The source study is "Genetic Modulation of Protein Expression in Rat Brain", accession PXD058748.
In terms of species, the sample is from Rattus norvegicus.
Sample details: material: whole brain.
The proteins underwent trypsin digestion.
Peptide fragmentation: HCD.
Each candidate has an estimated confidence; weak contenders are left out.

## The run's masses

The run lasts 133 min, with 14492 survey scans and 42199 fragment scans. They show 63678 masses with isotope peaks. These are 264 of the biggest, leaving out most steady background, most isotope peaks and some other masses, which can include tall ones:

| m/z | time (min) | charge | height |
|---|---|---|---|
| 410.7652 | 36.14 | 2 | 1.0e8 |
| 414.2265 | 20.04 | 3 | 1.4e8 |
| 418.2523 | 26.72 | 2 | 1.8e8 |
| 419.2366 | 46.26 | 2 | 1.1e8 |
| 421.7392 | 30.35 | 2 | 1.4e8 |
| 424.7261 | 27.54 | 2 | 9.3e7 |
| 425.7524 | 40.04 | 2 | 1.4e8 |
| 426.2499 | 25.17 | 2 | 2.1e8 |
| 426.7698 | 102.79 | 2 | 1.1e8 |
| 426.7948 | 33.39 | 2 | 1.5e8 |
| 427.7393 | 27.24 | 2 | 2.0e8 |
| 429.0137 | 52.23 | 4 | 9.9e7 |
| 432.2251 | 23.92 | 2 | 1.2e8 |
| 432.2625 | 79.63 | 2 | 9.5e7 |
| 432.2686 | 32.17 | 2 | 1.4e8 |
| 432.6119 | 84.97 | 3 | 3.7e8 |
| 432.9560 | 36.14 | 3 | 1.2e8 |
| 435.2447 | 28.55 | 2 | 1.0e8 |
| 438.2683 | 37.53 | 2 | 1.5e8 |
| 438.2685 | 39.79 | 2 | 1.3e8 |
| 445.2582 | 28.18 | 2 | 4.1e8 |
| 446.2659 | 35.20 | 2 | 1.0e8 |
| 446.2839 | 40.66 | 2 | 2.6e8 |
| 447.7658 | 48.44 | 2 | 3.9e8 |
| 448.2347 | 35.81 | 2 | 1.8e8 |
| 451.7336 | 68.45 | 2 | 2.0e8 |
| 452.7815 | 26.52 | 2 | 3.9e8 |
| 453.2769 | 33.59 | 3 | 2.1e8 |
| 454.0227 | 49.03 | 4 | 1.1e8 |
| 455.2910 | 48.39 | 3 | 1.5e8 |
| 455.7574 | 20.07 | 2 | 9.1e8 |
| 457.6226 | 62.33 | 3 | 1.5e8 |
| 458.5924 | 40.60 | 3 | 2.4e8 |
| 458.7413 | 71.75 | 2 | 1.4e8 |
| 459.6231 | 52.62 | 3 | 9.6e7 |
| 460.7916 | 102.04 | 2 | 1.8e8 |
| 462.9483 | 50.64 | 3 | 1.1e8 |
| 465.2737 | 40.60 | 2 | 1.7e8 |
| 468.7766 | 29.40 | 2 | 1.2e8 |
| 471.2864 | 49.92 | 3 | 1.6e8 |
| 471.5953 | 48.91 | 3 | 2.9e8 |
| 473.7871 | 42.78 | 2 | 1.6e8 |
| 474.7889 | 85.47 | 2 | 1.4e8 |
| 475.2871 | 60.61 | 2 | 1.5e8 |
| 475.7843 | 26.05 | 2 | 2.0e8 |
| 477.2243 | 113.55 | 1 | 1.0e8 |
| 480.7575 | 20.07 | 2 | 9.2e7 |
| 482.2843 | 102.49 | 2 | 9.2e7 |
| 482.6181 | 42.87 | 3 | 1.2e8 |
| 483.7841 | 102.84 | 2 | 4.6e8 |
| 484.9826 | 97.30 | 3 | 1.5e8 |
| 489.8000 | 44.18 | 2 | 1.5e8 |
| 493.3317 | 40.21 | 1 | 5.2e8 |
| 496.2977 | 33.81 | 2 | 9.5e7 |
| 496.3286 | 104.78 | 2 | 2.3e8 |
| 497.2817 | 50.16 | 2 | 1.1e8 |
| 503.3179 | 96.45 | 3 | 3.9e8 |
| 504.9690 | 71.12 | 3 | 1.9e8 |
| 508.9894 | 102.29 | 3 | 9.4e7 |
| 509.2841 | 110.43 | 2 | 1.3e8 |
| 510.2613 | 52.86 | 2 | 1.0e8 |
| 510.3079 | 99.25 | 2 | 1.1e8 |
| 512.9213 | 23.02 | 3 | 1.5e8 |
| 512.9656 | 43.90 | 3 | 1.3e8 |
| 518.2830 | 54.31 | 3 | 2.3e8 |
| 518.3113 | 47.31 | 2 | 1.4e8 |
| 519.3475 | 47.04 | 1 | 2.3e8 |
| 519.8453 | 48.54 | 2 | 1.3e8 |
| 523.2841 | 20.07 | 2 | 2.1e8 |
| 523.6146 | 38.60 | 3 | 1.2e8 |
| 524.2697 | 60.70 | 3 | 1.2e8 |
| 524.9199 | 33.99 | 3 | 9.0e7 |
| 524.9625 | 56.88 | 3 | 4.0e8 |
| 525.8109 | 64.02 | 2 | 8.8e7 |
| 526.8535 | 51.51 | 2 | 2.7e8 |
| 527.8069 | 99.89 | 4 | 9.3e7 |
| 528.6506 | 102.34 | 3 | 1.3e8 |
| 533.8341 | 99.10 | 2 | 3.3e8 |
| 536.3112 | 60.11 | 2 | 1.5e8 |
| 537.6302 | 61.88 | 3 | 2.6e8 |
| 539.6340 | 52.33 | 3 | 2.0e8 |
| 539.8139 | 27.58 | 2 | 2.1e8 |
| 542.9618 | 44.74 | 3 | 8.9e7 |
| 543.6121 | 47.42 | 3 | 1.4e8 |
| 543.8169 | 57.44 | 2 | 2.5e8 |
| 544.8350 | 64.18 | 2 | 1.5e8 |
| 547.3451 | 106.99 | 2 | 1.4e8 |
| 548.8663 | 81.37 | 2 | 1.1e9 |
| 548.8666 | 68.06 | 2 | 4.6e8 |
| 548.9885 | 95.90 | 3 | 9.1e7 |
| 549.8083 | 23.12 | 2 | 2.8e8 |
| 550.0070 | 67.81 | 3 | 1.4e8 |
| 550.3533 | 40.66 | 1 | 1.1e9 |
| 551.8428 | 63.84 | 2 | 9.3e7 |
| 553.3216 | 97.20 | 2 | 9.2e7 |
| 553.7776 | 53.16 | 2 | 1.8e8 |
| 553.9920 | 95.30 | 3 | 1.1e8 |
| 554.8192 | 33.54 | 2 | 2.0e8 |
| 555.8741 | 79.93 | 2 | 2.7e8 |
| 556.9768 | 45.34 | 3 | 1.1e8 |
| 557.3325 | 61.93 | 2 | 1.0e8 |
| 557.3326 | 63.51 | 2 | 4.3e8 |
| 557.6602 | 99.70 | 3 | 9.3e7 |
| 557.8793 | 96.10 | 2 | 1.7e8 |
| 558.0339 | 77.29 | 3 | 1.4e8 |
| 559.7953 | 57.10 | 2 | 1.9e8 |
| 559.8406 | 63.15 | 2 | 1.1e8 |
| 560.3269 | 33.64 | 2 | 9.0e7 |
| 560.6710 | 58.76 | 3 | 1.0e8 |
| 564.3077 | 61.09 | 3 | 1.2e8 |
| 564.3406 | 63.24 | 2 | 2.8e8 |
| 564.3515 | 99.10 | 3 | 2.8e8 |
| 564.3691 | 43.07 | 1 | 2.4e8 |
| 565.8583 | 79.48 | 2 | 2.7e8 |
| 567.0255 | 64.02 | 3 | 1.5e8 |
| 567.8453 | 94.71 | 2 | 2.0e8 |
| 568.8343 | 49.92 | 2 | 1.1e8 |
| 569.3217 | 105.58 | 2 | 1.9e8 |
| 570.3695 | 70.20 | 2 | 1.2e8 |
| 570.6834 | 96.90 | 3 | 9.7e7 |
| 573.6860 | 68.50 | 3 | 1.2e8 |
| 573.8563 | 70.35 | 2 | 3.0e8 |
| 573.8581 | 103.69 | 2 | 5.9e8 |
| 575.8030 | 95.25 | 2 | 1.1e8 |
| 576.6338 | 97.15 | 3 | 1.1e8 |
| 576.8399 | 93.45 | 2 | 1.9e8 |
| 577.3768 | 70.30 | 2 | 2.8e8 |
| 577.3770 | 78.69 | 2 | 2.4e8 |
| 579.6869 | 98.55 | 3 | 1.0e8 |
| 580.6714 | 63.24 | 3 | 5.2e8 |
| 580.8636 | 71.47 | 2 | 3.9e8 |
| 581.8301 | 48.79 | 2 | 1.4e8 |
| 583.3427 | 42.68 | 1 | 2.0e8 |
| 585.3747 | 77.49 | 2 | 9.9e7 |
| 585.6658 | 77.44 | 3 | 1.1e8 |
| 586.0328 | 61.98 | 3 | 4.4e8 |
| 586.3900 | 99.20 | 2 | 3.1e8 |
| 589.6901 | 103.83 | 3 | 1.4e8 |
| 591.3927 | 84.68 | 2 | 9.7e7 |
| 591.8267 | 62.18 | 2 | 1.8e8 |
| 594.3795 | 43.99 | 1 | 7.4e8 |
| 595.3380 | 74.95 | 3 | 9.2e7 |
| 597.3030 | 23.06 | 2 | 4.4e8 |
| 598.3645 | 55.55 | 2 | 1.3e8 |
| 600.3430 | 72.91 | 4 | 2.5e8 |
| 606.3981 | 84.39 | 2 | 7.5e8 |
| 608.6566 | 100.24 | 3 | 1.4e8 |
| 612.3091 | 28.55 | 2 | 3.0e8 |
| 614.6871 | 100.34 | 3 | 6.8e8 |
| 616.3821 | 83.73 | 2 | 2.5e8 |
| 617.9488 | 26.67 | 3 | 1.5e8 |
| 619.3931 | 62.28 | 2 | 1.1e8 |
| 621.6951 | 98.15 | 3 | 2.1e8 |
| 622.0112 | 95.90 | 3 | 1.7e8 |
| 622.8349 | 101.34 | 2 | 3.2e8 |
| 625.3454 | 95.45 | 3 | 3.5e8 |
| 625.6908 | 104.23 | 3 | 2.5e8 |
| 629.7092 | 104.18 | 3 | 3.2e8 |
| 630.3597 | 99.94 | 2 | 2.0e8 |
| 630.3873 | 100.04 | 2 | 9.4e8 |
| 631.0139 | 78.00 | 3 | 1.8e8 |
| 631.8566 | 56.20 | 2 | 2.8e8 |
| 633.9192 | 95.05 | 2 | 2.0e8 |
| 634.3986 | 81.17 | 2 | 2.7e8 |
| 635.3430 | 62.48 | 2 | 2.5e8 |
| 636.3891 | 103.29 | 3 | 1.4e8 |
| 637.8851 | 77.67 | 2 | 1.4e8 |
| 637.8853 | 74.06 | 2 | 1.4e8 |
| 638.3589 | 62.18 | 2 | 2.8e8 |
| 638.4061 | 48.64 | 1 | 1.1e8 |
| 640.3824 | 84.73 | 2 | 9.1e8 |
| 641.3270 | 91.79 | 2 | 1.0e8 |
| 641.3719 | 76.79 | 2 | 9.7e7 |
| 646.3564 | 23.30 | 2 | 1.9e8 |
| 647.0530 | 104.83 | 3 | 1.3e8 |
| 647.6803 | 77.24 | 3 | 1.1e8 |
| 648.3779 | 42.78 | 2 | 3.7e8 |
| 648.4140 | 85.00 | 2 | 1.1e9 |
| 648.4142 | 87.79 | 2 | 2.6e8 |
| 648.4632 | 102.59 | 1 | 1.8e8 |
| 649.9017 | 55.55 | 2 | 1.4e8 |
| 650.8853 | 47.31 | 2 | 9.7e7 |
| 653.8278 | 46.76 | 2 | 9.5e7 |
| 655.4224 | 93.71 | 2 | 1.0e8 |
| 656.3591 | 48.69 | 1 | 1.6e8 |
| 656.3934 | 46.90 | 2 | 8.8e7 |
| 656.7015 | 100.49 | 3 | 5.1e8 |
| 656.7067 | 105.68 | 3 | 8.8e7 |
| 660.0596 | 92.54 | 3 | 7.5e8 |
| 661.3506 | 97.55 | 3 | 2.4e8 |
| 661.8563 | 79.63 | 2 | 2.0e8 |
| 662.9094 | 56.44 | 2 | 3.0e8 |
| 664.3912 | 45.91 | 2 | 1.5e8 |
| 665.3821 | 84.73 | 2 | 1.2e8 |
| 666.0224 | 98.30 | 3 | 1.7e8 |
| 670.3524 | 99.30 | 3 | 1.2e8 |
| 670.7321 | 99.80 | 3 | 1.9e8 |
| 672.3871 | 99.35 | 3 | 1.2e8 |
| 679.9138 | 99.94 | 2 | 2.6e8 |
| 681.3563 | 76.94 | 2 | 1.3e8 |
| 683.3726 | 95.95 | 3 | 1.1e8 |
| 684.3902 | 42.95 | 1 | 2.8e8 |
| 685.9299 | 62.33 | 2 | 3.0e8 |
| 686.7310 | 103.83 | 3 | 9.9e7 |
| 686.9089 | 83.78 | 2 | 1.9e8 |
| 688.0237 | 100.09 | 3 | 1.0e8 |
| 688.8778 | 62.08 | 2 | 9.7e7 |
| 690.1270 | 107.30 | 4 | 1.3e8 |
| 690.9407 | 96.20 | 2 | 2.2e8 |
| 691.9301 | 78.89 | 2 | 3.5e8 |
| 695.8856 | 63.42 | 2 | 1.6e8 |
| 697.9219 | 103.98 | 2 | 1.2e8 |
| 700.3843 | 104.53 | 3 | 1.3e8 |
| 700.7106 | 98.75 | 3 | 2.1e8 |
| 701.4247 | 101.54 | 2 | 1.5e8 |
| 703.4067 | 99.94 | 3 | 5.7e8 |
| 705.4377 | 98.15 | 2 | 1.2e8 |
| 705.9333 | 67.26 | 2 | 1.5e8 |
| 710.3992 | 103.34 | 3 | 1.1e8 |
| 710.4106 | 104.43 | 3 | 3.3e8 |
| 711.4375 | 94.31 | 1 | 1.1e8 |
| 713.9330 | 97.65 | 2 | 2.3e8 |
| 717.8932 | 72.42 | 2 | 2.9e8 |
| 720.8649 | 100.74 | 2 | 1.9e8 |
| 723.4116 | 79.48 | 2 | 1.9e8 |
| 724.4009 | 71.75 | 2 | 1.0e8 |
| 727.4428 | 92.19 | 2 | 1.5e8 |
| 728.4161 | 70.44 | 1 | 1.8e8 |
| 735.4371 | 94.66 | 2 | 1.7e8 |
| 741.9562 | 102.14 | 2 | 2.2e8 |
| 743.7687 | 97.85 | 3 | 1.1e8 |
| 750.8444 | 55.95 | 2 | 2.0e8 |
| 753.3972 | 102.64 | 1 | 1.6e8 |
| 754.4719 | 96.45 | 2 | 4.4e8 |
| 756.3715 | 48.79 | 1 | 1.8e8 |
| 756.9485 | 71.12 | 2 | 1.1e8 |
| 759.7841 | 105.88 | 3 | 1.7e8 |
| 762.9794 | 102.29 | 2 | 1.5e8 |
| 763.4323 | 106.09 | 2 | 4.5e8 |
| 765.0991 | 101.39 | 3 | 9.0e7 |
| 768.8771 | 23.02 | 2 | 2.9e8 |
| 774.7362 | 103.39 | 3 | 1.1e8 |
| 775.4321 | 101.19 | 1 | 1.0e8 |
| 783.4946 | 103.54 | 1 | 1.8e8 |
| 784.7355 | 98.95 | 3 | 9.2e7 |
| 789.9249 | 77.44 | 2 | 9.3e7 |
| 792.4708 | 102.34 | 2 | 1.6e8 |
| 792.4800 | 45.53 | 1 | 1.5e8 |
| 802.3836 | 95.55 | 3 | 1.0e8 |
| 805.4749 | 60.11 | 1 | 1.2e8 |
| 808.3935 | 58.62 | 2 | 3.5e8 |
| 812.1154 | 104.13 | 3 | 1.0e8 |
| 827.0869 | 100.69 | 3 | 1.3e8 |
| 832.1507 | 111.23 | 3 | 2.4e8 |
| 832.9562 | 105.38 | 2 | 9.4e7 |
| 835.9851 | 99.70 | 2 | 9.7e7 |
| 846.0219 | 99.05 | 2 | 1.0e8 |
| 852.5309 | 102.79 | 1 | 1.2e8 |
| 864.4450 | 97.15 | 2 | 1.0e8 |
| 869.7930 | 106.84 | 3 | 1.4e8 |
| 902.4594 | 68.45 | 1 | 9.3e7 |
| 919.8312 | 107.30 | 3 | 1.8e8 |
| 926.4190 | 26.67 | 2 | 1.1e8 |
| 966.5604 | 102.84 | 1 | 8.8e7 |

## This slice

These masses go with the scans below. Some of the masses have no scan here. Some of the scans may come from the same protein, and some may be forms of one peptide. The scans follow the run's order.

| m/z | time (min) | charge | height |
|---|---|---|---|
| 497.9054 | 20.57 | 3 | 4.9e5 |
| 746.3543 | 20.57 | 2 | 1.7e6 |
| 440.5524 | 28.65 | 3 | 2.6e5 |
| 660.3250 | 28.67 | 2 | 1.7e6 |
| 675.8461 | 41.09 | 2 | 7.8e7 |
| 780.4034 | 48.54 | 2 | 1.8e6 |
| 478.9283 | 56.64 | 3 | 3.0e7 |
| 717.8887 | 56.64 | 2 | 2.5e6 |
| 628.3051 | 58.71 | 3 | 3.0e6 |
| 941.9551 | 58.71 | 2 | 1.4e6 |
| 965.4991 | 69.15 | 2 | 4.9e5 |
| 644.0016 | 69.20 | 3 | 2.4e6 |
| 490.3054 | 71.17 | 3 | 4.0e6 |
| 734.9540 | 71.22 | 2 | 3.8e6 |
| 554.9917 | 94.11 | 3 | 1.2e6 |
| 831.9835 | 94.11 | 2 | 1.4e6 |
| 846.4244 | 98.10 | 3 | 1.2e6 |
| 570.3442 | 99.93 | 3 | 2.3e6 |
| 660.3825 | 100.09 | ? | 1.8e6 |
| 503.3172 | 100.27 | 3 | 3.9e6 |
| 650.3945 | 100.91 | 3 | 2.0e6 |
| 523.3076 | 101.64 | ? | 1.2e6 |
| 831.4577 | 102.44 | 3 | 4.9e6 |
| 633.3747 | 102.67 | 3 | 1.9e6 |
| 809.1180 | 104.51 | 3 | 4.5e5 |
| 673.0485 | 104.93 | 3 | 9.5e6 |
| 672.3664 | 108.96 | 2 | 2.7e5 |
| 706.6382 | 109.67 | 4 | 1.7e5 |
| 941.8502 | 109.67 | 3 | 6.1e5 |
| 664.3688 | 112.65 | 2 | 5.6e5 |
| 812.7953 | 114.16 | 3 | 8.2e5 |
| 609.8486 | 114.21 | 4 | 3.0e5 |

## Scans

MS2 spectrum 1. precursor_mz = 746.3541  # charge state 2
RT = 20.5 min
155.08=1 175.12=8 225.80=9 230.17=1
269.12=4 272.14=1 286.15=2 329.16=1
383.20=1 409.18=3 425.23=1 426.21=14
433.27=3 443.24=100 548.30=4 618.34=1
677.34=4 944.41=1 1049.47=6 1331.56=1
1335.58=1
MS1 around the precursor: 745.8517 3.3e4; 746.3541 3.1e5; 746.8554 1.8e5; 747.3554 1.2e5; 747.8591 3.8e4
Possible sequences:
* [+304.2071]-QDEAEGDPGNR (99%)
From: Golgi integral membrane protein 4 (Golim4, Q5BJK8)
Marked peaks: internal-PG (155.08), y1+ (175.12), internal-PGN (269.12), y2-NH3+ (272.14), y3-NH3+ (329.16), y4-H2O+ (425.23), y4-NH3+ (426.21), b1+ (433.27), y4+ (443.24), b2+ (548.30), b3+ (677.34), y9+ (944.41), b7+ (1049.47)

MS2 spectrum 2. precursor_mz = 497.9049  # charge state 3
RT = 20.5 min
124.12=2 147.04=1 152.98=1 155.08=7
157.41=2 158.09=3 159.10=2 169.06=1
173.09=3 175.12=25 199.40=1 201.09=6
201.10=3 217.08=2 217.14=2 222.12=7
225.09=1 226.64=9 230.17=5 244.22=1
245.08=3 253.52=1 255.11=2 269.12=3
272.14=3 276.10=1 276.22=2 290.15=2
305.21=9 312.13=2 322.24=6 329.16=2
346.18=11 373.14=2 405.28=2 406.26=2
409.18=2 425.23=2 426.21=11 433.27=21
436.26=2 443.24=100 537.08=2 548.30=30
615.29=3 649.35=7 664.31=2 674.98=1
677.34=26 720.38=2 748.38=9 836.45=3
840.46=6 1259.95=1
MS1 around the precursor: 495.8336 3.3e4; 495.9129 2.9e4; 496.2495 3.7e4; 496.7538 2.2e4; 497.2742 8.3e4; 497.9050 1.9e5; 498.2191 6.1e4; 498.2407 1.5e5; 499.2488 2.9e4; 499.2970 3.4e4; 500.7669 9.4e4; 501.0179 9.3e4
The same neutral mass as scan 1, in a different charge state and at about the same time. Recurring here: scan 1's b1+, b2+, b3+, y1+ and y4+.
Possible sequences:
* [+304.2071]-QDEAEGDPGNR (99%)
From: Golgi integral membrane protein 4 (Golim4, Q5BJK8)
Marked peaks: internal-PG (155.08), y1-NH3+ (158.09), internal-EA-CO (173.09), y1+ (175.12), internal-EA (201.09), internal-DE-CO (217.08), y4++ (222.12), internal-DE (245.08), internal-PGN (269.12), y2-NH3+ (272.14), cleaved tag (305.21), y3-NH3+ (329.16), y3+ (346.18), internal-AEGD (373.14), a1+ (405.28), y4-H2O+ (425.23), y4-NH3+ (426.21), b1+ (433.27), y4+ (443.24), b2+ (548.30), y6+ (615.29), a3+ (649.35), b3+ (677.34), a4+ (720.38), b4+ (748.38)

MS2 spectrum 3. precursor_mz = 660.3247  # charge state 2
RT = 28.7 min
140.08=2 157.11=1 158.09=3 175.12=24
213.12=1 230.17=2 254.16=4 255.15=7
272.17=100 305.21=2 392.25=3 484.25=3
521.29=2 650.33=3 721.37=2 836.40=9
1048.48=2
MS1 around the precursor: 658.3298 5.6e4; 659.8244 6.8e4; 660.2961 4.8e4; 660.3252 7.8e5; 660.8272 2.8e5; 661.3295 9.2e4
Possible sequences:
* [+304.2071]-SEEADPDPR (99%)
From: Replication termination factor 2 (Rtf2, Q3T1J8)
Marked peaks: y1-H2O+ (157.11), y1-NH3+ (158.09), y1+ (175.12), y2-H2O+ (254.16), y2-NH3+ (255.15), y2+ (272.17), cleaved tag (305.21), b1+ (392.25), y4+ (484.25), b2+ (521.29), b3+ (650.33), b4+ (721.37), b5+ (836.40), b7+ (1048.48)

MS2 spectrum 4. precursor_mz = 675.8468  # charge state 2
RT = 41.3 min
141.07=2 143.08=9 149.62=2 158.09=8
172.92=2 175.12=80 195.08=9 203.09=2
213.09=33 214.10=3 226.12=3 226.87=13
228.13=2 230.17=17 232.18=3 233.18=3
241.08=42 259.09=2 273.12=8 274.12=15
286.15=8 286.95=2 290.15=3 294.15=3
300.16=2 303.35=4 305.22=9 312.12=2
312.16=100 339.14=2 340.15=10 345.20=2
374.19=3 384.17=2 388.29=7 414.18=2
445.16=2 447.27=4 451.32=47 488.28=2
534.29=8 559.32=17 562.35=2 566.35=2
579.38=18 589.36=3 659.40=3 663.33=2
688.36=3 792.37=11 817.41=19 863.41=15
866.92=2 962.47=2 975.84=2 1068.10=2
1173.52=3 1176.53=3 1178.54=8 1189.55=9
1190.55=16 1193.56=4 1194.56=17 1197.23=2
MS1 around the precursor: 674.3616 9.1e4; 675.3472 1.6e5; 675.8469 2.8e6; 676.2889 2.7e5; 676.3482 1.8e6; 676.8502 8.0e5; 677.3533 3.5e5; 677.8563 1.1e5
Possible sequences:
* [+304.2071]-NDEEAVVDR (99%)
From: Sodium-driven chloride bicarbonate exchanger (Slc4a10, Q80ZA5)
Marked peaks: y1-NH3+ (158.09), y1+ (175.12), y2-NH3+ (273.12), y2+ (290.15), internal-EAV (300.16), cleaved tag (305.22), internal-DEEA (445.16), y4+ (488.28), b2+ (534.29), y5+ (559.32), b3+ (663.33), y6+ (688.36), b4+ (792.37), y7+ (817.41), b5+ (863.41), b6+ (962.47)

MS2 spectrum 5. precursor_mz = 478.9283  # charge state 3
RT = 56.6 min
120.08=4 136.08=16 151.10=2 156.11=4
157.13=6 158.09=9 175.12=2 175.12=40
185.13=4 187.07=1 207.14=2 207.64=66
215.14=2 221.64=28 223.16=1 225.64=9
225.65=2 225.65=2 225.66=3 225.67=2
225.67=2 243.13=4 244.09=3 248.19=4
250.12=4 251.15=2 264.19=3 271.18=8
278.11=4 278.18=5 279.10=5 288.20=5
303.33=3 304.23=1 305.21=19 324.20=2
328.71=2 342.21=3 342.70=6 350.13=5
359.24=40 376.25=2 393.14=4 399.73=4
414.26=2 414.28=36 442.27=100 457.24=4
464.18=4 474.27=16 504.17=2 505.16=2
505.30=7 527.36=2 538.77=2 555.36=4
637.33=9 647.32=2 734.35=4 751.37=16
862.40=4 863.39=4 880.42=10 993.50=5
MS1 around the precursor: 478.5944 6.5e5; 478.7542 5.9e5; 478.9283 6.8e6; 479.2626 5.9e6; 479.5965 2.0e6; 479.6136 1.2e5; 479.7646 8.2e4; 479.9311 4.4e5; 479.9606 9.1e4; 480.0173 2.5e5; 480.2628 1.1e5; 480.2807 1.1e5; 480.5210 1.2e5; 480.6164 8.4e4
Possible sequences:
* [+304.2071]-HLENYDAIR (99%)
From: Ubiquitin carboxyl-terminal hydrolase isozyme L3 (Uchl3, Q91Y78)
Marked peaks: imm Y (136.08), internal-AI-CO (157.13), y1-NH3+ (158.09), y1+ (175.12), internal-AI (185.13), internal-DA (187.07), internal-LE-CO (215.14), b1++ (221.64), internal-LE (243.13), internal-EN (244.09), internal-NY-CO (250.12), y2-NH3+ (271.18), internal-NY (278.11), b2++ (278.18), internal-YD (279.10), y2+ (288.20), cleaved tag (305.21), y3-NH3+ (342.21), b3++ (342.70), internal-YDA (350.13), y3+ (359.24), internal-NYD (393.14), b4++ (399.73), a1+ (414.28), b1+ (442.27), y4-NH3+ (457.24), internal-NYDA (464.18), y4+ (474.27), a2+ (527.36), b6++ (538.77), b2+ (555.36), y5+ (637.33), y6-NH3+ (734.35), y6+ (751.37), y7-H2O+ (862.40), y7-NH3+ (863.39), y7+ (880.42), y8+ (993.50)

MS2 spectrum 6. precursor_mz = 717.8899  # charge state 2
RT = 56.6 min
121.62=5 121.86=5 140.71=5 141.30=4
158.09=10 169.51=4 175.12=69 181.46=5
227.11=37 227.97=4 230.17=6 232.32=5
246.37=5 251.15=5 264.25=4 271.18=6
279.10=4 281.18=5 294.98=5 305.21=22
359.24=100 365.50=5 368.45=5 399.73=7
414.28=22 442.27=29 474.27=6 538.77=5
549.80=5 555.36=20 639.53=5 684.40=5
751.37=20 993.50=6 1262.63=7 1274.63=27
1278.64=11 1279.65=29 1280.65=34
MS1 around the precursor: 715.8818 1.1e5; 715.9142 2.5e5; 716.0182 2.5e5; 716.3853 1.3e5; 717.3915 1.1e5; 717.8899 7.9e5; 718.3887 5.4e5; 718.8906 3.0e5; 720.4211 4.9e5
Same neutral mass as scan 5, in a different charge state and at about the same time. Shared peaks include scan 5's b2+, b4++, b6++, y1+, y3+, y4+, y6+ and y8+.
Possible sequences:
* [+304.2071]-HLENYDAIR (99%)
From: Ubiquitin carboxyl-terminal hydrolase isozyme L3 (Uchl3, Q91Y78)
Marked peaks: y1-NH3+ (158.09), y1+ (175.12), y2-NH3+ (271.18), internal-YD (279.10), cleaved tag (305.21), y3+ (359.24), b4++ (399.73), a1+ (414.28), b1+ (442.27), y4+ (474.27), b6++ (538.77), b2+ (555.36), b3+ (684.40), y6+ (751.37), y8+ (993.50)

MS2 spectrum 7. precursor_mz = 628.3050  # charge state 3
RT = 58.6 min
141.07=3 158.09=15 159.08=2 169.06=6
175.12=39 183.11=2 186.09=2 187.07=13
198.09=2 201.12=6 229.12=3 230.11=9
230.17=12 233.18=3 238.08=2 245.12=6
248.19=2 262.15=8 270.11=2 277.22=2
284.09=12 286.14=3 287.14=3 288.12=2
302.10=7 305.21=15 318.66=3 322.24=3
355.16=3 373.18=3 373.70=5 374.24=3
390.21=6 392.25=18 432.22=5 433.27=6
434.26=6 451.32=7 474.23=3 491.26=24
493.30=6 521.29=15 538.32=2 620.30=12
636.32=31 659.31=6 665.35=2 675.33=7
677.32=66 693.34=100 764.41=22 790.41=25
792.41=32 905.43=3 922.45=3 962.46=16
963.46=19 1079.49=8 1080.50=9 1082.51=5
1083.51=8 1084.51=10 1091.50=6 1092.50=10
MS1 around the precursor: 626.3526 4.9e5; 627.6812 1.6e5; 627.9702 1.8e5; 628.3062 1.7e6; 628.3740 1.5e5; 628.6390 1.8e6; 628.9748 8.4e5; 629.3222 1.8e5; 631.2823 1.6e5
Possible sequences:
* [+304.2071]-SEDGVEGDLGETQSR (99%)
From: AHNAK nucleoprotein (Ahnak, A0ABK0LFP9)
Marked peaks: y1-NH3+ (158.09), internal-EG-CO (159.08), internal-EG-H2O (169.06), y1+ (175.12), internal-EG (187.07), internal-VE-CO (201.12), internal-VE (229.12), internal-TQ (230.11), y2-NH3+ (245.12), y2+ (262.15), internal-GET-H2O (270.11), internal-EDG-H2O (284.09), internal-GVE (286.14), internal-GET (288.12), internal-EDG (302.10), cleaved tag (305.21), y3-NH3+ (373.18), y3+ (390.21), b1+ (392.25), y4-NH3+ (474.23), y4+ (491.26), a2+ (493.30), b2+ (521.29), y5+ (620.30), b3+ (636.32), y6-H2O+ (659.31), a4+ (665.35), b4-H2O+ (675.33), y6+ (677.32), b4+ (693.34), a5+ (764.41), y7+ (790.41), b5+ (792.41), y8+ (905.43), y9+ (962.46), y9+ iso1 (963.46), y10+ (1091.50)

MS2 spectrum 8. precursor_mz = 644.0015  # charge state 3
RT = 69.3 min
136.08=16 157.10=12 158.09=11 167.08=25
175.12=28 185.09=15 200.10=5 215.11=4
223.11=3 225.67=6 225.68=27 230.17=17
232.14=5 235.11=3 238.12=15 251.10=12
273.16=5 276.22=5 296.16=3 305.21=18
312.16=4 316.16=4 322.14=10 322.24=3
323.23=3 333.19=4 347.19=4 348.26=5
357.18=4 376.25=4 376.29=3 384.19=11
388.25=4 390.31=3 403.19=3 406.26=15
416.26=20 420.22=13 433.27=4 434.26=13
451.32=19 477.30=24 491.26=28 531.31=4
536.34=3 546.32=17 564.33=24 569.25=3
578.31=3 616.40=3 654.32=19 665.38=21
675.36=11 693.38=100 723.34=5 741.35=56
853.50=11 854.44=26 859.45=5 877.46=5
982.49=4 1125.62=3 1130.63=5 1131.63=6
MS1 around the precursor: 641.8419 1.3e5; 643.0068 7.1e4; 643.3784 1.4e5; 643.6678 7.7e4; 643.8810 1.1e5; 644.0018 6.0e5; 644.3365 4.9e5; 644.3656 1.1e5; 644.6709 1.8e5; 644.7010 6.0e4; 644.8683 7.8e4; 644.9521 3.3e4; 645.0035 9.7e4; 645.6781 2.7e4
Possible sequences:
* [+304.2071]-TASEPSAQLSYASTGR (99%)
From: Exocyst complex component 4 (Exoc4, Q62824)
Marked peaks: imm Y (136.08), internal-PS-CO (157.10), y1-NH3+ (158.09), internal-PS-H2O (167.08), y1+ (175.12), internal-PS (185.09), internal-AQ (200.10), y2-NH3+ (215.11), internal-SY-CO (223.11), y2+ (232.14), internal-YA (235.11), internal-SY (251.10), cleaved tag (305.21), y3-NH3+ (316.16), internal-SYA (322.14), y3+ (333.19), internal-PSAQ (384.19), y4-NH3+ (403.19), b1+ (406.26), y4+ (420.22), b2+ (477.30), y5+ (491.26), a3+ (536.34), b3-H2O+ (546.32), b3+ (564.33), y6+ (654.32), a4+ (665.38), b4-H2O+ (675.36), b4+ (693.38), y7-H2O+ (723.34), y7+ (741.35), y8+ (854.44), b6-H2O+ (859.45), b6+ (877.46), y9+ (982.49)

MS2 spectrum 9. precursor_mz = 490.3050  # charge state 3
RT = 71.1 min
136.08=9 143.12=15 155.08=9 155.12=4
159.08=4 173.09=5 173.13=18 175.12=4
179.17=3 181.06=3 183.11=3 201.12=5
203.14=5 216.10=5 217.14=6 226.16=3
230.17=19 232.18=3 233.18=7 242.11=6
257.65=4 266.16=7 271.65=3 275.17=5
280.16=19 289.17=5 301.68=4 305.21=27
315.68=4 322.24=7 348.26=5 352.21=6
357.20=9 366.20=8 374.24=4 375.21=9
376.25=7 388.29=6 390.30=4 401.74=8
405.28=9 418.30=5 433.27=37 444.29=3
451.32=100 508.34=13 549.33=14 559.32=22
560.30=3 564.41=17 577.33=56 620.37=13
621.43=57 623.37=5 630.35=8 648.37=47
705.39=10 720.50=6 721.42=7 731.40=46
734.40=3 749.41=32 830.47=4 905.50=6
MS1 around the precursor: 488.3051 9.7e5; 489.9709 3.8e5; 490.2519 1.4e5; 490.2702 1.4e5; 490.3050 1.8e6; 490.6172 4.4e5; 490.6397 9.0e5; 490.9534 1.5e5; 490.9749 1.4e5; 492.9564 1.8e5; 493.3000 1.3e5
Possible sequences:
* [+304.2071]-QGSATVGLK[+304.2071] (99%)
From: Proteasome subunit alpha type-1 (Psma1, P18420)
Marked peaks: internal-AT-H2O (155.08), internal-SA (159.08), internal-AT (173.09), internal-TV-CO (173.13), internal-TV-H2O (183.11), internal-TV (201.12), internal-GSA (216.10), y1++ (226.16), cleaved tag (305.21), a1+ (405.28), b1+ (433.27), y1+ (451.32), a3+ (549.33), b3-H2O+ (559.32), b3-NH3+ (560.30), y2+ (564.41), b3+ (577.33), a4+ (620.37), y3+ (621.43), b4-H2O+ (630.35), b4+ (648.37), y4+ (720.50), a5+ (721.42), b5-H2O+ (731.40), b5+ (749.41), b6-H2O+ (830.47), b7+ (905.50)

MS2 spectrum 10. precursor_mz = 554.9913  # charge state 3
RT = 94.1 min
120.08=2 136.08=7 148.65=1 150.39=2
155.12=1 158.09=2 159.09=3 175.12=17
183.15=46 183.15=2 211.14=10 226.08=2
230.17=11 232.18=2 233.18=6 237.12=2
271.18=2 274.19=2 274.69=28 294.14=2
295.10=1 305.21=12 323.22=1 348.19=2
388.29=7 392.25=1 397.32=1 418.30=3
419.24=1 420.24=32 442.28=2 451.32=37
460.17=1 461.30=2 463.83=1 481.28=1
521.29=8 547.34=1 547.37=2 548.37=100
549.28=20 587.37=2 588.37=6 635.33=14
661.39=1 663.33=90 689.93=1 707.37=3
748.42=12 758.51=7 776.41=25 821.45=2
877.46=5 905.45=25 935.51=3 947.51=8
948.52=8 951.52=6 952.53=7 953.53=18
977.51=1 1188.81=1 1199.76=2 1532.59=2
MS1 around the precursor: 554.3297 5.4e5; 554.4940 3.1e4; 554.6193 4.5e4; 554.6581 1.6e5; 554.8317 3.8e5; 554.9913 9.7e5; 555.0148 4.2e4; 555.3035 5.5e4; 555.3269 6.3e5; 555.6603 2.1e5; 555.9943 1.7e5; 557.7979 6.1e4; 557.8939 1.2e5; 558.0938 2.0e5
Possible sequences:
* [+304.2071]-DENLEPLPK[+304.2071] (99%)
From: Membrane-associated guanylate kinase, WW and PDZ domain-containing protein 3 (Magi3, Q9JK71)
Marked peaks: internal-PL-CO (183.15), internal-PL (211.14), y2++ (274.69), cleaved tag (305.21), a1+ (392.25), b1+ (420.24), y1+ (451.32), a2+ (521.29), y2+ (548.37), b2+ (549.28), a3+ (635.33), b3+ (663.33), a4+ (748.42), y4+ (758.51), b4+ (776.41), a5+ (877.46), b5+ (905.45)

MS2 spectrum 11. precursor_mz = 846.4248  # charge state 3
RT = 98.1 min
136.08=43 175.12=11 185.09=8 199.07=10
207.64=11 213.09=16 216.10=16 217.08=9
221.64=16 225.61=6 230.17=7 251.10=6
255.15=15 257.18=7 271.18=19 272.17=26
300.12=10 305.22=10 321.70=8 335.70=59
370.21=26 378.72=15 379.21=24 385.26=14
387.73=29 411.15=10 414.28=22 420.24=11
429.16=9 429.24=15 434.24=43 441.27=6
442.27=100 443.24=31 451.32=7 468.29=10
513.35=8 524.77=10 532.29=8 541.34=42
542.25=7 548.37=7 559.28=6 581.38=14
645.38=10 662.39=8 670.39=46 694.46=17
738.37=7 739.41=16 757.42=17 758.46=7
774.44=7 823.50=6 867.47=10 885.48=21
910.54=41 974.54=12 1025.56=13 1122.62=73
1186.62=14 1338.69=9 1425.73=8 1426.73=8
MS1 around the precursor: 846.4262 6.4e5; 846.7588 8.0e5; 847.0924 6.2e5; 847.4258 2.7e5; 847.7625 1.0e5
Possible sequences:
* [+304.2071]-HVESQYSSEPDSELLM[+15.9949]LPR (99%)
From: Regulating synaptic membrane exocytosis protein 1 (Rims1, Q9JIR4)
Marked peaks: imm Y (136.08), y1+ (175.12), internal-PD-CO (185.09), internal-ES-H2O (199.07), internal-PD (213.09), internal-SQ (216.10), internal-ES (217.08), b1++ (221.64), internal-YS (251.10), y2-NH3+ (255.15), b2++ (271.18), y2+ (272.17), internal-PDS (300.12), cleaved tag (305.22), b3++ (335.70), b4-H2O++ (370.21), b4++ (379.21), y3+ (385.26), a1+ (414.28), internal-SEPD (429.16), b5-H2O++ (434.24), b1+ (442.27), b5++ (443.24), y4-CH4SO+ (468.29), a2+ (513.35), b6++ (524.77), y4+ (532.29), b2+ (541.34), internal-PDSEL (542.25), b7-H2O++ (559.28), y5-CH4SO+ (581.38), y5+ (645.38), b3+ (670.39), y6-CH4SO+ (694.46), b4-H2O+ (739.41), b4+ (757.42), y6+ (758.46), y7-CH4SO+ (823.50), b5-H2O+ (867.47), b5+ (885.48), y8-CH4SO+ (910.54), y8+ (974.54), y9-CH4SO+ (1025.56), y10-CH4SO+ (1122.62), y10+ (1186.62), y12-CH4SO+ (1338.69), y13-CH4SO+ (1425.73), y13-CH4SO+ iso1 (1426.73)

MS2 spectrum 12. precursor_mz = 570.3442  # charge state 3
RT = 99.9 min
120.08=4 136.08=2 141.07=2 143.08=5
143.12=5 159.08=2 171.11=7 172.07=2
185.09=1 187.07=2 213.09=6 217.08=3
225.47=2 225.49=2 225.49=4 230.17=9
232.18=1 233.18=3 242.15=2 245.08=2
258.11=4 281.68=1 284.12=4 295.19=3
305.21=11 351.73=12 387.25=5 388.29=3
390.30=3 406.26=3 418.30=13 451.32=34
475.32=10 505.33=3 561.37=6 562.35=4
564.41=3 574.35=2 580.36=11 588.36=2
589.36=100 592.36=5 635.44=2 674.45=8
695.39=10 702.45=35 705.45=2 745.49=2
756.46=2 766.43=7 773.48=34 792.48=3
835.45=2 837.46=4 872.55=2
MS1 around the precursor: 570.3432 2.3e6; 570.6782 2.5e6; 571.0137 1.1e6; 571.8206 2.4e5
Possible sequences:
* [+304.2071]-LGNLAVAADEK[+304.2071] (99%)
From: Alsin (Als2, P0C5Y8)
Marked peaks: internal-AA (143.08), internal-AV-CO (143.12), internal-AD-CO (159.08), internal-AV (171.11), internal-GN (172.07), internal-AD (187.07), internal-DE-CO (217.08), internal-AVA (242.15), internal-DE (245.08), internal-AAD (258.11), y2-H2O++ (281.68), cleaved tag (305.21), a1+ (390.30), b1+ (418.30), y1+ (451.32), b2+ (475.32), a3+ (561.37), y2-H2O+ (562.35), y2+ (580.36), b3+ (589.36), a4+ (674.45), y3+ (695.39), b4+ (702.45), a5+ (745.49), b5-NH3+ (756.46), y4+ (766.43), b5+ (773.48), y5+ (837.46), b6+ (872.55)

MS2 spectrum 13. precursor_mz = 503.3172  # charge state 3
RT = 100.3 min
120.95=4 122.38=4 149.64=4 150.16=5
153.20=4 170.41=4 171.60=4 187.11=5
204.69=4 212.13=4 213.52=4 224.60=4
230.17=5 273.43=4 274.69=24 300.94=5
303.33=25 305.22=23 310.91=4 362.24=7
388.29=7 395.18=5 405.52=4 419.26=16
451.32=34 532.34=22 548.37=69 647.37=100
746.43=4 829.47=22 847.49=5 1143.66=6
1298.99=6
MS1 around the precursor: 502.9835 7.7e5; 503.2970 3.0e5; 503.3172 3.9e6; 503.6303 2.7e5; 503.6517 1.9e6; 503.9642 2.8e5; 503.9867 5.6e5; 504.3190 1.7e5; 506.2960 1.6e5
Possible sequences:
* [+304.2071]-GGIDVTLPK[+304.2071] (99%)
From: AHNAK nucleoprotein (Ahnak, A0ABK0LFP9)
Marked peaks: y2++ (274.69), cleaved tag (305.22), b1+ (362.24), b2+ (419.26), y1+ (451.32), b3+ (532.34), y2+ (548.37), b4+ (647.37), b5+ (746.43), b6-H2O+ (829.47), b6+ (847.49)

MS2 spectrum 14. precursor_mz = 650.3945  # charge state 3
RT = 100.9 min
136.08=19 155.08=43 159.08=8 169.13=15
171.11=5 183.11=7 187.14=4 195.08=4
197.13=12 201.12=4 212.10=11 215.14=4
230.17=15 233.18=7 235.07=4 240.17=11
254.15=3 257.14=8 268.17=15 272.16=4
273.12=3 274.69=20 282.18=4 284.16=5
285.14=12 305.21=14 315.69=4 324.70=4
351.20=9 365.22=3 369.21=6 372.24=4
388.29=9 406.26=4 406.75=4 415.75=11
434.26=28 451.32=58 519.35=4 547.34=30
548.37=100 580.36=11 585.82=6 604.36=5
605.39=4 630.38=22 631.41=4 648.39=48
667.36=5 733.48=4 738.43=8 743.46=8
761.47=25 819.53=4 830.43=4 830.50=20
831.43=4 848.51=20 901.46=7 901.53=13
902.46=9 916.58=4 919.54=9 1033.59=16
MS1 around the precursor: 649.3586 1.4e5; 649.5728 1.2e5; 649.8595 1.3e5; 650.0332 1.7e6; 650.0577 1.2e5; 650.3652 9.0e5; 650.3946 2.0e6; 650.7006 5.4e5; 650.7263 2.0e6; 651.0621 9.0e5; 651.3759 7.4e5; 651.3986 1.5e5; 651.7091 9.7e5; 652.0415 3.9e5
Possible sequences:
* [+304.2071]-ELTLSANPGITPK[+304.2071] (99%)
From: Leucine-rich repeat-containing protein 73 (Lrrc73, Q587K4)
Marked peaks: internal-PG (155.08), internal-SA (159.08), internal-GI (171.11), internal-LS-H2O (183.11), internal-LT-CO (187.14), internal-LT-H2O (197.13), internal-LS (201.12), internal-NP (212.10), internal-LT (215.14), internal-LSA-H2O (254.15), internal-PGI (268.17), internal-LSA (272.16), internal-SAN (273.12), y2++ (274.69), cleaved tag (305.21), internal-PGIT (369.21), a1+ (406.26), b1+ (434.26), y1+ (451.32), a2+ (519.35), b2+ (547.34), y2+ (548.37), b3-H2O+ (630.38), y3-H2O+ (631.41), b3+ (648.39), a4+ (733.48), b4-H2O+ (743.46), b4+ (761.47), y5+ (819.53), b5-H2O+ (830.50), b5+ (848.51), b6-H2O+ (901.53), y6+ (916.58), b6+ (919.54), b7+ (1033.59)

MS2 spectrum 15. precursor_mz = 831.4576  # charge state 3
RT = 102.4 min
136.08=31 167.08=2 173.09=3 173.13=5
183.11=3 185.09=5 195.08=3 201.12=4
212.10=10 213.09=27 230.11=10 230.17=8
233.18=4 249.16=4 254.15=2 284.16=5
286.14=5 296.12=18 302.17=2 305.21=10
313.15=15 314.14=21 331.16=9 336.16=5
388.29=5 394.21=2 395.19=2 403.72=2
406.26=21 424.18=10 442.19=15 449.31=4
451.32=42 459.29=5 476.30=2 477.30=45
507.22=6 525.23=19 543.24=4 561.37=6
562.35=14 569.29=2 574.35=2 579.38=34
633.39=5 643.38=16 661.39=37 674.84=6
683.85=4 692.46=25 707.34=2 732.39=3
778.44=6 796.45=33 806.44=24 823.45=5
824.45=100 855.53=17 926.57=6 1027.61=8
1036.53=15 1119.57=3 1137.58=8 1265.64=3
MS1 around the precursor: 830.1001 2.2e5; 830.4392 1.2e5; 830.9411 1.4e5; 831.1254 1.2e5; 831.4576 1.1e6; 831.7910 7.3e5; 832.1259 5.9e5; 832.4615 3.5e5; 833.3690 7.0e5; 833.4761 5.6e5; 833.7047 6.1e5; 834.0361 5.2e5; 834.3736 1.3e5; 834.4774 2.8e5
Possible sequences:
* [+304.2071]-TAPSYPDTQTVTAYLQK[+304.2071] (99%)
From: Alsin (Als2, P0C5Y8)
Marked peaks: imm Y (136.08), internal-PS-H2O (167.08), internal-TA (173.09), internal-TV-CO (173.13), internal-TV-H2O (183.11), internal-PS (185.09), internal-TV (201.12), internal-TQ-H2O (212.10), internal-PD (213.09), internal-TQ (230.11), internal-TVT-H2O (284.16), internal-PDT-H2O (296.12), internal-TVT (302.17), cleaved tag (305.21), internal-TQT-H2O (313.15), internal-PDT (314.14), internal-TQT (331.16), internal-TAY (336.16), b1+ (406.26), internal-PDTQ (442.19), a2+ (449.31), y1+ (451.32), b2-H2O+ (459.29), b2+ (477.30), internal-PDTQT (543.24), y2-H2O+ (561.37), y2-NH3+ (562.35), b3+ (574.35), y2+ (579.38), a4+ (633.39), b4-H2O+ (643.38), b4+ (661.39), y3+ (692.46), a5+ (796.45), b5-H2O+ (806.44), b5+ (824.45), y4+ (855.53), y5+ (926.57), y6+ (1027.61), b7+ (1036.53), b8-H2O+ (1119.57), b8+ (1137.58), b9+ (1265.64)

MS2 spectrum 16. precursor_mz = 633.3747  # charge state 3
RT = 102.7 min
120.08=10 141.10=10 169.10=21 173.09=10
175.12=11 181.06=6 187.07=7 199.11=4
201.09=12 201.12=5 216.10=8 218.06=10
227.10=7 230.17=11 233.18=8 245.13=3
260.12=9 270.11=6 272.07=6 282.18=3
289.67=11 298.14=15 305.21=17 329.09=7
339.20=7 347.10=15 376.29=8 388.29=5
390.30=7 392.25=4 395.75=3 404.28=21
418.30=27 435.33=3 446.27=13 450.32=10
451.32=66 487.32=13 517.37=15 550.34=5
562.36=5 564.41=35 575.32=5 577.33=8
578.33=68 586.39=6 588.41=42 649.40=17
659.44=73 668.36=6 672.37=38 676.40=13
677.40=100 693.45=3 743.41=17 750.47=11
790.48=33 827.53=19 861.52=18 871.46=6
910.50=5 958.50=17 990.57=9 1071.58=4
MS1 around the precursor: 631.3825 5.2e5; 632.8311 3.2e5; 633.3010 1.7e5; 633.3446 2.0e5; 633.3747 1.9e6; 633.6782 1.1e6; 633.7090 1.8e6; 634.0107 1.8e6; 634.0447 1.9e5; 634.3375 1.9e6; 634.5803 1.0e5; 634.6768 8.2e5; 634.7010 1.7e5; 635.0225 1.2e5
Possible sequences:
* [+304.2071]-VLAAPAISQAPEALSR (99%)
From: Immunoglobulin superfamily, DCC subclass, member 4 (Igdcc4, A0ABK0LS12)
Marked peaks: y1+ (175.12), y2-NH3+ (245.13), internal-PAI (282.18), internal-APE (298.14), cleaved tag (305.21), a1+ (376.29), b1+ (404.28), y4+ (446.27), b2+ (517.37), y5+ (575.32), b3+ (588.41), b4+ (659.44), y6+ (672.37), y7+ (743.41), b6+ (827.53), y8+ (871.46), y9+ (958.50), y10+ (1071.58)
Probably mixed in: [+304.2071]-LC[+57.0215]VIAEC[+57.0215]GELK[+304.2071] [z=3] - y1+ (451.32), y2+ (564.41), b2+ (578.33), b3+ (677.40), y3+ (693.45), y4+ (750.47), b4+ (790.48), b5+ (861.52), y5+ (910.50), b6+ (990.57)

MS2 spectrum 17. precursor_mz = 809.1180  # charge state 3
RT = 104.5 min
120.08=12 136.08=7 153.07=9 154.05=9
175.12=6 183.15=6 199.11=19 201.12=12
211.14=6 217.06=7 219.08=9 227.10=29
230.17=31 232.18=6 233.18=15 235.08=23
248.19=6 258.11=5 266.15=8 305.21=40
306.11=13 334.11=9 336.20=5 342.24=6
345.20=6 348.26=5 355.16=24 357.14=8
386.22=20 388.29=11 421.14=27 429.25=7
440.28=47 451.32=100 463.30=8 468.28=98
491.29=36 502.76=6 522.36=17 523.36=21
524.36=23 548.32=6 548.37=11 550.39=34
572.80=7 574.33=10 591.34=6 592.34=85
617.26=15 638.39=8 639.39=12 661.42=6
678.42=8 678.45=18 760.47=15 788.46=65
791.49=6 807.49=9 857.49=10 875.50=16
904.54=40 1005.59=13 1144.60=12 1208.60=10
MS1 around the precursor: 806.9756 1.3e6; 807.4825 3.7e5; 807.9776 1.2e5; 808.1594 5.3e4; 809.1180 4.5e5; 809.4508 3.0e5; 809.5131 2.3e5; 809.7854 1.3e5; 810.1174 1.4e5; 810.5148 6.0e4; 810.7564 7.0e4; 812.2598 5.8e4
Possible sequences:
* [+304.2071]-WTPVSM[+15.9949]ADLVTPEQVK[+304.2071] (99%)
From: Cyclin-G-associated kinase (Gak, P97874)
Marked peaks: cleaved tag (305.21), internal-SM[+15.9949]A (306.11), internal-M[+15.9949]AD (334.11), internal-PEQ (355.16), internal-SM[+15.9949]AD (421.14), y1+ (451.32), a1+ (463.30), b1+ (491.29), y2+ (550.39), b2-H2O+ (574.33), b2+ (592.34), internal-PVSM[+15.9949]AD (617.26), y3-NH3+ (661.42), y3+ (678.45), a4+ (760.47), b4+ (788.46), y4+ (807.49), b5-H2O+ (857.49), b5+ (875.50), y5+ (904.54), y6+ (1005.59), b8-CH4SO+ (1144.60), b8+ (1208.60)

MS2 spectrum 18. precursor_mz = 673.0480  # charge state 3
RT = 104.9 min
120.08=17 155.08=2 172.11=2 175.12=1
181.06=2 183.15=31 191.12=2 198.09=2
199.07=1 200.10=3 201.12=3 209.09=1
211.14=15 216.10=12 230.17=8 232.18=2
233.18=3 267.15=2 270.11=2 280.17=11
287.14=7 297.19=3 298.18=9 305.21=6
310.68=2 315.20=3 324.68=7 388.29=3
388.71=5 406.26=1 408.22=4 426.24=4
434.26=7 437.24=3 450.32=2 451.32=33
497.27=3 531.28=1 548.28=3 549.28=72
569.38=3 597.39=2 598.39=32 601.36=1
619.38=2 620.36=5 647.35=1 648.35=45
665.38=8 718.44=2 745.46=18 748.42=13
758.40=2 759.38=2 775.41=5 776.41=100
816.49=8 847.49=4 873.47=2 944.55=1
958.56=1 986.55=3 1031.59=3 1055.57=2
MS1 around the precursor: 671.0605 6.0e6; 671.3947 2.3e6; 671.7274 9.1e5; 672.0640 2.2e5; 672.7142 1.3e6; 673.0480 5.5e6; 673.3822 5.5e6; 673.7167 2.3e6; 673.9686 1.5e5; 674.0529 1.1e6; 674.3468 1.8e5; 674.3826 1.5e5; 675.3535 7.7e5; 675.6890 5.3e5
Possible sequences:
* [+304.2071]-EDVQPLSQAFFK[+304.2071] (99%)
From: ATP-binding cassette, subfamily A (ABC1), member 8a (Abca8a, D3ZCF8)
Marked peaks: imm F (120.08), internal-QA-CO (172.11), internal-PL-CO (183.15), internal-SQ-H2O (198.09), internal-QA (200.10), internal-LS (201.12), internal-PL (211.14), internal-SQ (216.10), internal-PLS-H2O (280.17), internal-SQA (287.14), internal-PLS (298.18), cleaved tag (305.21), a1+ (406.26), internal-QPLS (426.24), b1+ (434.26), y1+ (451.32), internal-PLSQA (497.27), b2-H2O+ (531.28), b2+ (549.28), y2+ (598.39), a3+ (620.36), b3+ (648.35), y3+ (745.46), a4+ (748.42), b4-H2O+ (758.40), b4-NH3+ (759.38), b4+ (776.41), y4+ (816.49), b5+ (873.47), y5+ (944.55), a6+ (958.56), b6+ (986.55), y6+ (1031.59), b7-H2O+ (1055.57)

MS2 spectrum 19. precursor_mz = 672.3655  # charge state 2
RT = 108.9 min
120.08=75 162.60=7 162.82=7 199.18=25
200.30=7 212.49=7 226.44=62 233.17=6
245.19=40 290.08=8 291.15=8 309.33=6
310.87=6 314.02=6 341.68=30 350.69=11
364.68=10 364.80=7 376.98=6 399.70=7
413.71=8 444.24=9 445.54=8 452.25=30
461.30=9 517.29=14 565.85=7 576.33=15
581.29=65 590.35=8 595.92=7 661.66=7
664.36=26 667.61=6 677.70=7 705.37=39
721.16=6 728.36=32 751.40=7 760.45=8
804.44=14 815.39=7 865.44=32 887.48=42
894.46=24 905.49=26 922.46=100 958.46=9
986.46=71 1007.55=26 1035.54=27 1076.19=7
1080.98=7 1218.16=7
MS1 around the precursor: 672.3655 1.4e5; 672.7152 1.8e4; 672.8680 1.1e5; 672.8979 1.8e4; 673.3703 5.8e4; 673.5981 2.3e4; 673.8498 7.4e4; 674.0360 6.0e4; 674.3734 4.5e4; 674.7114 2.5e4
Possible sequences:
* [+304.2071]-M[+15.9949]EFSGGGLLL (99%)
From: ER membrane protein complex subunit 4 (Emc4, A6HP48)
Marked peaks: imm F (120.08), y2+ (245.19), b1+ (452.25), b2-CH4SO+ (517.29), b2+ (581.29), b3-CH4SO+ (664.36), b3+ (728.36), b4-CH4SO+ (751.40), b4+ (815.39), b6-CH4SO+ (865.44), b7-CH4SO+ (922.46), a7+ (958.46), b7+ (986.46), b8-CH4SO+ (1035.54)

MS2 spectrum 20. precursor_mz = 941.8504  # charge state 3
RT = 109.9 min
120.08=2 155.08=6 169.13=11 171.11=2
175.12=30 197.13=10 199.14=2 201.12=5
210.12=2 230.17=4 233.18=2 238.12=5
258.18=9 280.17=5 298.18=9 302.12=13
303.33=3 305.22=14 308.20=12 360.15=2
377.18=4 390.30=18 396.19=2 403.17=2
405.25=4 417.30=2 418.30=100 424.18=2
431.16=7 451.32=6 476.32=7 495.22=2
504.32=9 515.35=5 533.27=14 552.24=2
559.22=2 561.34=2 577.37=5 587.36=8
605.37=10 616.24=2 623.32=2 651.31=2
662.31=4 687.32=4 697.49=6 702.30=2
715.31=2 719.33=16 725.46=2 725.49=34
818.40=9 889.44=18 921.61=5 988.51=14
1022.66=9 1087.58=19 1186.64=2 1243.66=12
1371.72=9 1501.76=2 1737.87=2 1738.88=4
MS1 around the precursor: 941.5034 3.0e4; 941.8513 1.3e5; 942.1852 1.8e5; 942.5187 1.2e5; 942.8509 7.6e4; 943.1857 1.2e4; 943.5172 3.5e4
Possible sequences:
* [+304.2071]-LPPLPVTPGM[+15.9949]EGAGVVVAVGEGVSDR (98%)
From: Synaptic vesicle membrane protein VAT-1 homolog (Vat1, Q3MIE4)
Marked peaks: internal-PG (155.08), internal-PV-CO (169.13), internal-VA (171.11), y1+ (175.12), internal-PV (197.13), internal-VV (199.14), internal-VT (201.12), internal-PVT-H2O (280.17), internal-PVT (298.18), internal-PGM[+15.9949] (302.12), cleaved tag (305.22), internal-PPL (308.20), y3-NH3+ (360.15), y3+ (377.18), a1+ (390.30), internal-TPGM[+15.9949] (403.17), internal-PPLP (405.25), b1+ (418.30), internal-PGM[+15.9949]E (431.16), internal-PPLPV (504.32), b2+ (515.35), y5+ (533.27), internal-PGM[+15.9949]EGA (559.22), internal-PPLPVT (605.37), y6+ (662.31), a4+ (697.49), y7-NH3+ (702.30), y7+ (719.33), b4+ (725.49), y8+ (818.40), y9+ (889.44), b6+ (921.61), y10+ (988.51), b7+ (1022.66), y11+ (1087.58), y12+ (1186.64), y13+ (1243.66), y15+ (1371.72), y19-CH4SO+ (1737.87), y19-CH4SO+ iso1 (1738.88)

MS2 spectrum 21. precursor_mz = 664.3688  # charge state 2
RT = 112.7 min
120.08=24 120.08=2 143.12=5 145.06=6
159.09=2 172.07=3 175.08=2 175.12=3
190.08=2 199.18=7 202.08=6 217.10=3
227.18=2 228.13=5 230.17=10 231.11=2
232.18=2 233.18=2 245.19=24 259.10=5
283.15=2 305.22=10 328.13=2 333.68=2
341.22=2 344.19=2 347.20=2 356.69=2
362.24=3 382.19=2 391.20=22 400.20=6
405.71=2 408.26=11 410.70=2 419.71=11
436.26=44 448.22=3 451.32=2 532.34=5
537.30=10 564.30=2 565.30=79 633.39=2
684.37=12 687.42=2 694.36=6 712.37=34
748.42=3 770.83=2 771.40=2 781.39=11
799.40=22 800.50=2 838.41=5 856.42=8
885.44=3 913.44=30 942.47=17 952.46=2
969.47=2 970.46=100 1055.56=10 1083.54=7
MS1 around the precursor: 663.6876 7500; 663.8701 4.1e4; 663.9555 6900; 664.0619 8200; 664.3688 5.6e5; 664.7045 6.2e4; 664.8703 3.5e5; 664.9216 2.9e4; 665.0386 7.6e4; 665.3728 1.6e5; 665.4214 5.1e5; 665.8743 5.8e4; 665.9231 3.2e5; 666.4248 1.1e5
Compared with scan 19, the neutral mass is about 15.99 Da lighter. Shared peaks include that scan's y2+. Shifted by that mass: that scan's b1+ to 436.26, b2+ to 565.30, b3+ to 712.37, b4+ to 799.40, b7+ to 970.46.
Possible sequences:
* [+304.2071]-MEFSGGGLLL (99%)
From: ER membrane protein complex subunit 4 (Emc4, A6HP48)
Marked peaks: imm F (120.08), internal-SG (145.06), internal-GGG (172.07), internal-SGG (202.08), y2-H2O+ (227.18), internal-GGL (228.13), y2+ (245.19), internal-SGGG (259.10), cleaved tag (305.22), internal-GGLL (341.22), a1+ (408.26), b1+ (436.26), a2+ (537.30), b2+ (565.30), a3+ (684.37), b3-H2O+ (694.36), b3+ (712.37), a4+ (771.40), b4-H2O+ (781.39), b4+ (799.40), b5-H2O+ (838.41), b5+ (856.42), a6+ (885.44), b6+ (913.44), a7+ (942.47), b7-H2O+ (952.46), b7+ (970.46), a8+ (1055.56), b8+ (1083.54)
Probably mixed in: [+304.2071]-GLGTDEDSILNLLTAR [z=3] - y1+ (175.12), y3+ (347.20), b3+ (532.34), b4+ (633.39), y6+ (687.42), b5+ (748.42), y7+ (800.50)

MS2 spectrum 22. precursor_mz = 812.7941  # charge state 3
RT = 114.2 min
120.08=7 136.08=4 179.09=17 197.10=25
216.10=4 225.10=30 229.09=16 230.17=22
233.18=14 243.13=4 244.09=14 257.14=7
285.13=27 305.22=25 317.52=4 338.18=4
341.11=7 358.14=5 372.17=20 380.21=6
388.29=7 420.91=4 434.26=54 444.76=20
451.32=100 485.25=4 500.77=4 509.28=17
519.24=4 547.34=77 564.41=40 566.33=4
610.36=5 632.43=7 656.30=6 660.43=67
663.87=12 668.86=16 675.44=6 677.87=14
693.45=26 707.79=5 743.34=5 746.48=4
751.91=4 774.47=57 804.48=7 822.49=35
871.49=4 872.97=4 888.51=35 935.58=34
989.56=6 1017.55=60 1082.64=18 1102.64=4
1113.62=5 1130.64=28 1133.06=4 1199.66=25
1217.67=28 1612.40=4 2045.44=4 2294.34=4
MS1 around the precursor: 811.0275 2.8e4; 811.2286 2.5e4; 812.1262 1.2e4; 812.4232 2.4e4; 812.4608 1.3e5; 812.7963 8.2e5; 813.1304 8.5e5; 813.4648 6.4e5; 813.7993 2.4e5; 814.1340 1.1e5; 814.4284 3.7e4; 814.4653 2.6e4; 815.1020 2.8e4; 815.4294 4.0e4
Possible sequences:
* [+304.2071]-ELINNELSHFLEEIK[+304.2071] (99%)
From: Protein S100-B (S100b, P04631)
Marked peaks: imm F (120.08), internal-SH-CO (197.10), internal-NE-CO (216.10), internal-SH (225.10), internal-NN (229.09), internal-EL (243.13), internal-NE (244.09), internal-HF-CO (257.14), internal-HF (285.13), cleaved tag (305.22), internal-LSH (338.18), internal-NNE (358.14), internal-SHF (372.17), b1+ (434.26), y1+ (451.32), internal-LSHF (485.25), internal-FLEE (519.24), b2+ (547.34), y2+ (564.41), y7++ (610.36), a3+ (632.43), b3+ (660.43), b9-H2O++ (668.86), y3-H2O+ (675.44), b9++ (677.87), y3+ (693.45), a4+ (746.48), b4+ (774.47), y4-H2O+ (804.48), y4+ (822.49), b5-NH3+ (871.49), b5+ (888.51), y5+ (935.58), a6+ (989.56), b6+ (1017.55), y6+ (1082.64), a7+ (1102.64), b7-NH3+ (1113.62), b7+ (1130.64), b8-H2O+ (1199.66), b8+ (1217.67)

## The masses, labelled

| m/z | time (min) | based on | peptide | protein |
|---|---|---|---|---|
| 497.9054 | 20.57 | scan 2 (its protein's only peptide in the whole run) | [+304.2071]-QDEAEGDPGNR | Golim4 (rests on one peptide) |
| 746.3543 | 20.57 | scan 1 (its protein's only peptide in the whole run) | [+304.2071]-QDEAEGDPGNR | Golim4 (rests on one peptide) |
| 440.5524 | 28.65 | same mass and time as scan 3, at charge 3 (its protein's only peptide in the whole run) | [+304.2071]-SEEADPDPR | Rtf2 (rests on one peptide) |
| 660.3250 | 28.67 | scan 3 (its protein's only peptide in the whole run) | [+304.2071]-SEEADPDPR | Rtf2 (rests on one peptide) |
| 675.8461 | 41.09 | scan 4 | [+304.2071]-NDEEAVVDR | Slc4a10 |
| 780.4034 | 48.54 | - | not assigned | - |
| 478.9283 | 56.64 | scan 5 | [+304.2071]-HLENYDAIR | Uchl3 |
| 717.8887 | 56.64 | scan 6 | [+304.2071]-HLENYDAIR | Uchl3 |
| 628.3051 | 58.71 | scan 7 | [+304.2071]-SEDGVEGDLGETQSR | Ahnak |
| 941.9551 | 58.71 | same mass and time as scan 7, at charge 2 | [+304.2071]-SEDGVEGDLGETQSR | Ahnak |
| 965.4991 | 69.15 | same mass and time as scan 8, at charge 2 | [+304.2071]-TASEPSAQLSYASTGR | Exoc4 |
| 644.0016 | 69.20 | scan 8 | [+304.2071]-TASEPSAQLSYASTGR | Exoc4 |
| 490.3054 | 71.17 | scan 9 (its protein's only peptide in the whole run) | [+304.2071]-QGSATVGLK[+304.2071] | Psma1 (rests on one peptide) |
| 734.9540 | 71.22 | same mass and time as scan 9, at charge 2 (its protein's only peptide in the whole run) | [+304.2071]-QGSATVGLK[+304.2071] | Psma1 (rests on one peptide) |
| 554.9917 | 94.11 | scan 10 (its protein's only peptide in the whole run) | [+304.2071]-DENLEPLPK[+304.2071] | Magi3 (rests on one peptide) |
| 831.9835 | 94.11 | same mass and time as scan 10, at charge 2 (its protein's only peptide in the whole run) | [+304.2071]-DENLEPLPK[+304.2071] | Magi3 (rests on one peptide) |
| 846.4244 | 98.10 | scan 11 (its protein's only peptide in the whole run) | [+304.2071]-HVESQYSSEPDSELLM[+15.9949]LPR | Rims1 (rests on one peptide) |
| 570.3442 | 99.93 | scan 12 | [+304.2071]-LGNLAVAADEK[+304.2071] | Als2 |
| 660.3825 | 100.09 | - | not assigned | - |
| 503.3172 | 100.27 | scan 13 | [+304.2071]-GGIDVTLPK[+304.2071] | Ahnak |
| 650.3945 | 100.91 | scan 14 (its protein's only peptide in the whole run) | [+304.2071]-ELTLSANPGITPK[+304.2071] | Lrrc73 (rests on one peptide) |
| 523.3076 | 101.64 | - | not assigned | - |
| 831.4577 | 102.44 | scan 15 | [+304.2071]-TAPSYPDTQTVTAYLQK[+304.2071] | Als2 |
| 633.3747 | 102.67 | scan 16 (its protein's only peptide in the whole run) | [+304.2071]-VLAAPAISQAPEALSR | Igdcc4 (rests on one peptide) |
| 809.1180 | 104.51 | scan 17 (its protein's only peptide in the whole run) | [+304.2071]-WTPVSM[+15.9949]ADLVTPEQVK[+304.2071] | Gak (rests on one peptide) |
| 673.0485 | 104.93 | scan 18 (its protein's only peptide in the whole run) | [+304.2071]-EDVQPLSQAFFK[+304.2071] | Abca8a (rests on one peptide) |
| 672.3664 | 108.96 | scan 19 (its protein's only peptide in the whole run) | [+304.2071]-M[+15.9949]EFSGGGLLL | Emc4 (rests on one peptide) |
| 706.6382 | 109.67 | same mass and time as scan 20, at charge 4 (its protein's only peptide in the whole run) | [+304.2071]-LPPLPVTPGM[+15.9949]EGAGVVVAVGEGVSDR | Vat1 (rests on one peptide) |
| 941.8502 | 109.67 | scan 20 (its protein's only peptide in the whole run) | [+304.2071]-LPPLPVTPGM[+15.9949]EGAGVVVAVGEGVSDR | Vat1 (rests on one peptide) |
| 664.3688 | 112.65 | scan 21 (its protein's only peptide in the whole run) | [+304.2071]-MEFSGGGLLL | Emc4 (rests on one peptide) |
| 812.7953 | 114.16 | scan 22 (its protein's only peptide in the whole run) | [+304.2071]-ELINNELSHFLEEIK[+304.2071] | S100b (rests on one peptide) |
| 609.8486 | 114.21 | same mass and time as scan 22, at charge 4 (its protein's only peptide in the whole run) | [+304.2071]-ELINNELSHFLEEIK[+304.2071] | S100b (rests on one peptide) |

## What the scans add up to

- Scans 7 and 13: 2 peptides of AHNAK nucleoprotein (Ahnak, A0ABK0LFP9). These scans cover residues 171-185 and 622-630 of its 5678 residues.
- Scans 12 and 15: 2 peptides of Alsin (Als2, P0C5Y8). These scans cover residues 329-345 and 1276-1286 of its 1651 residues.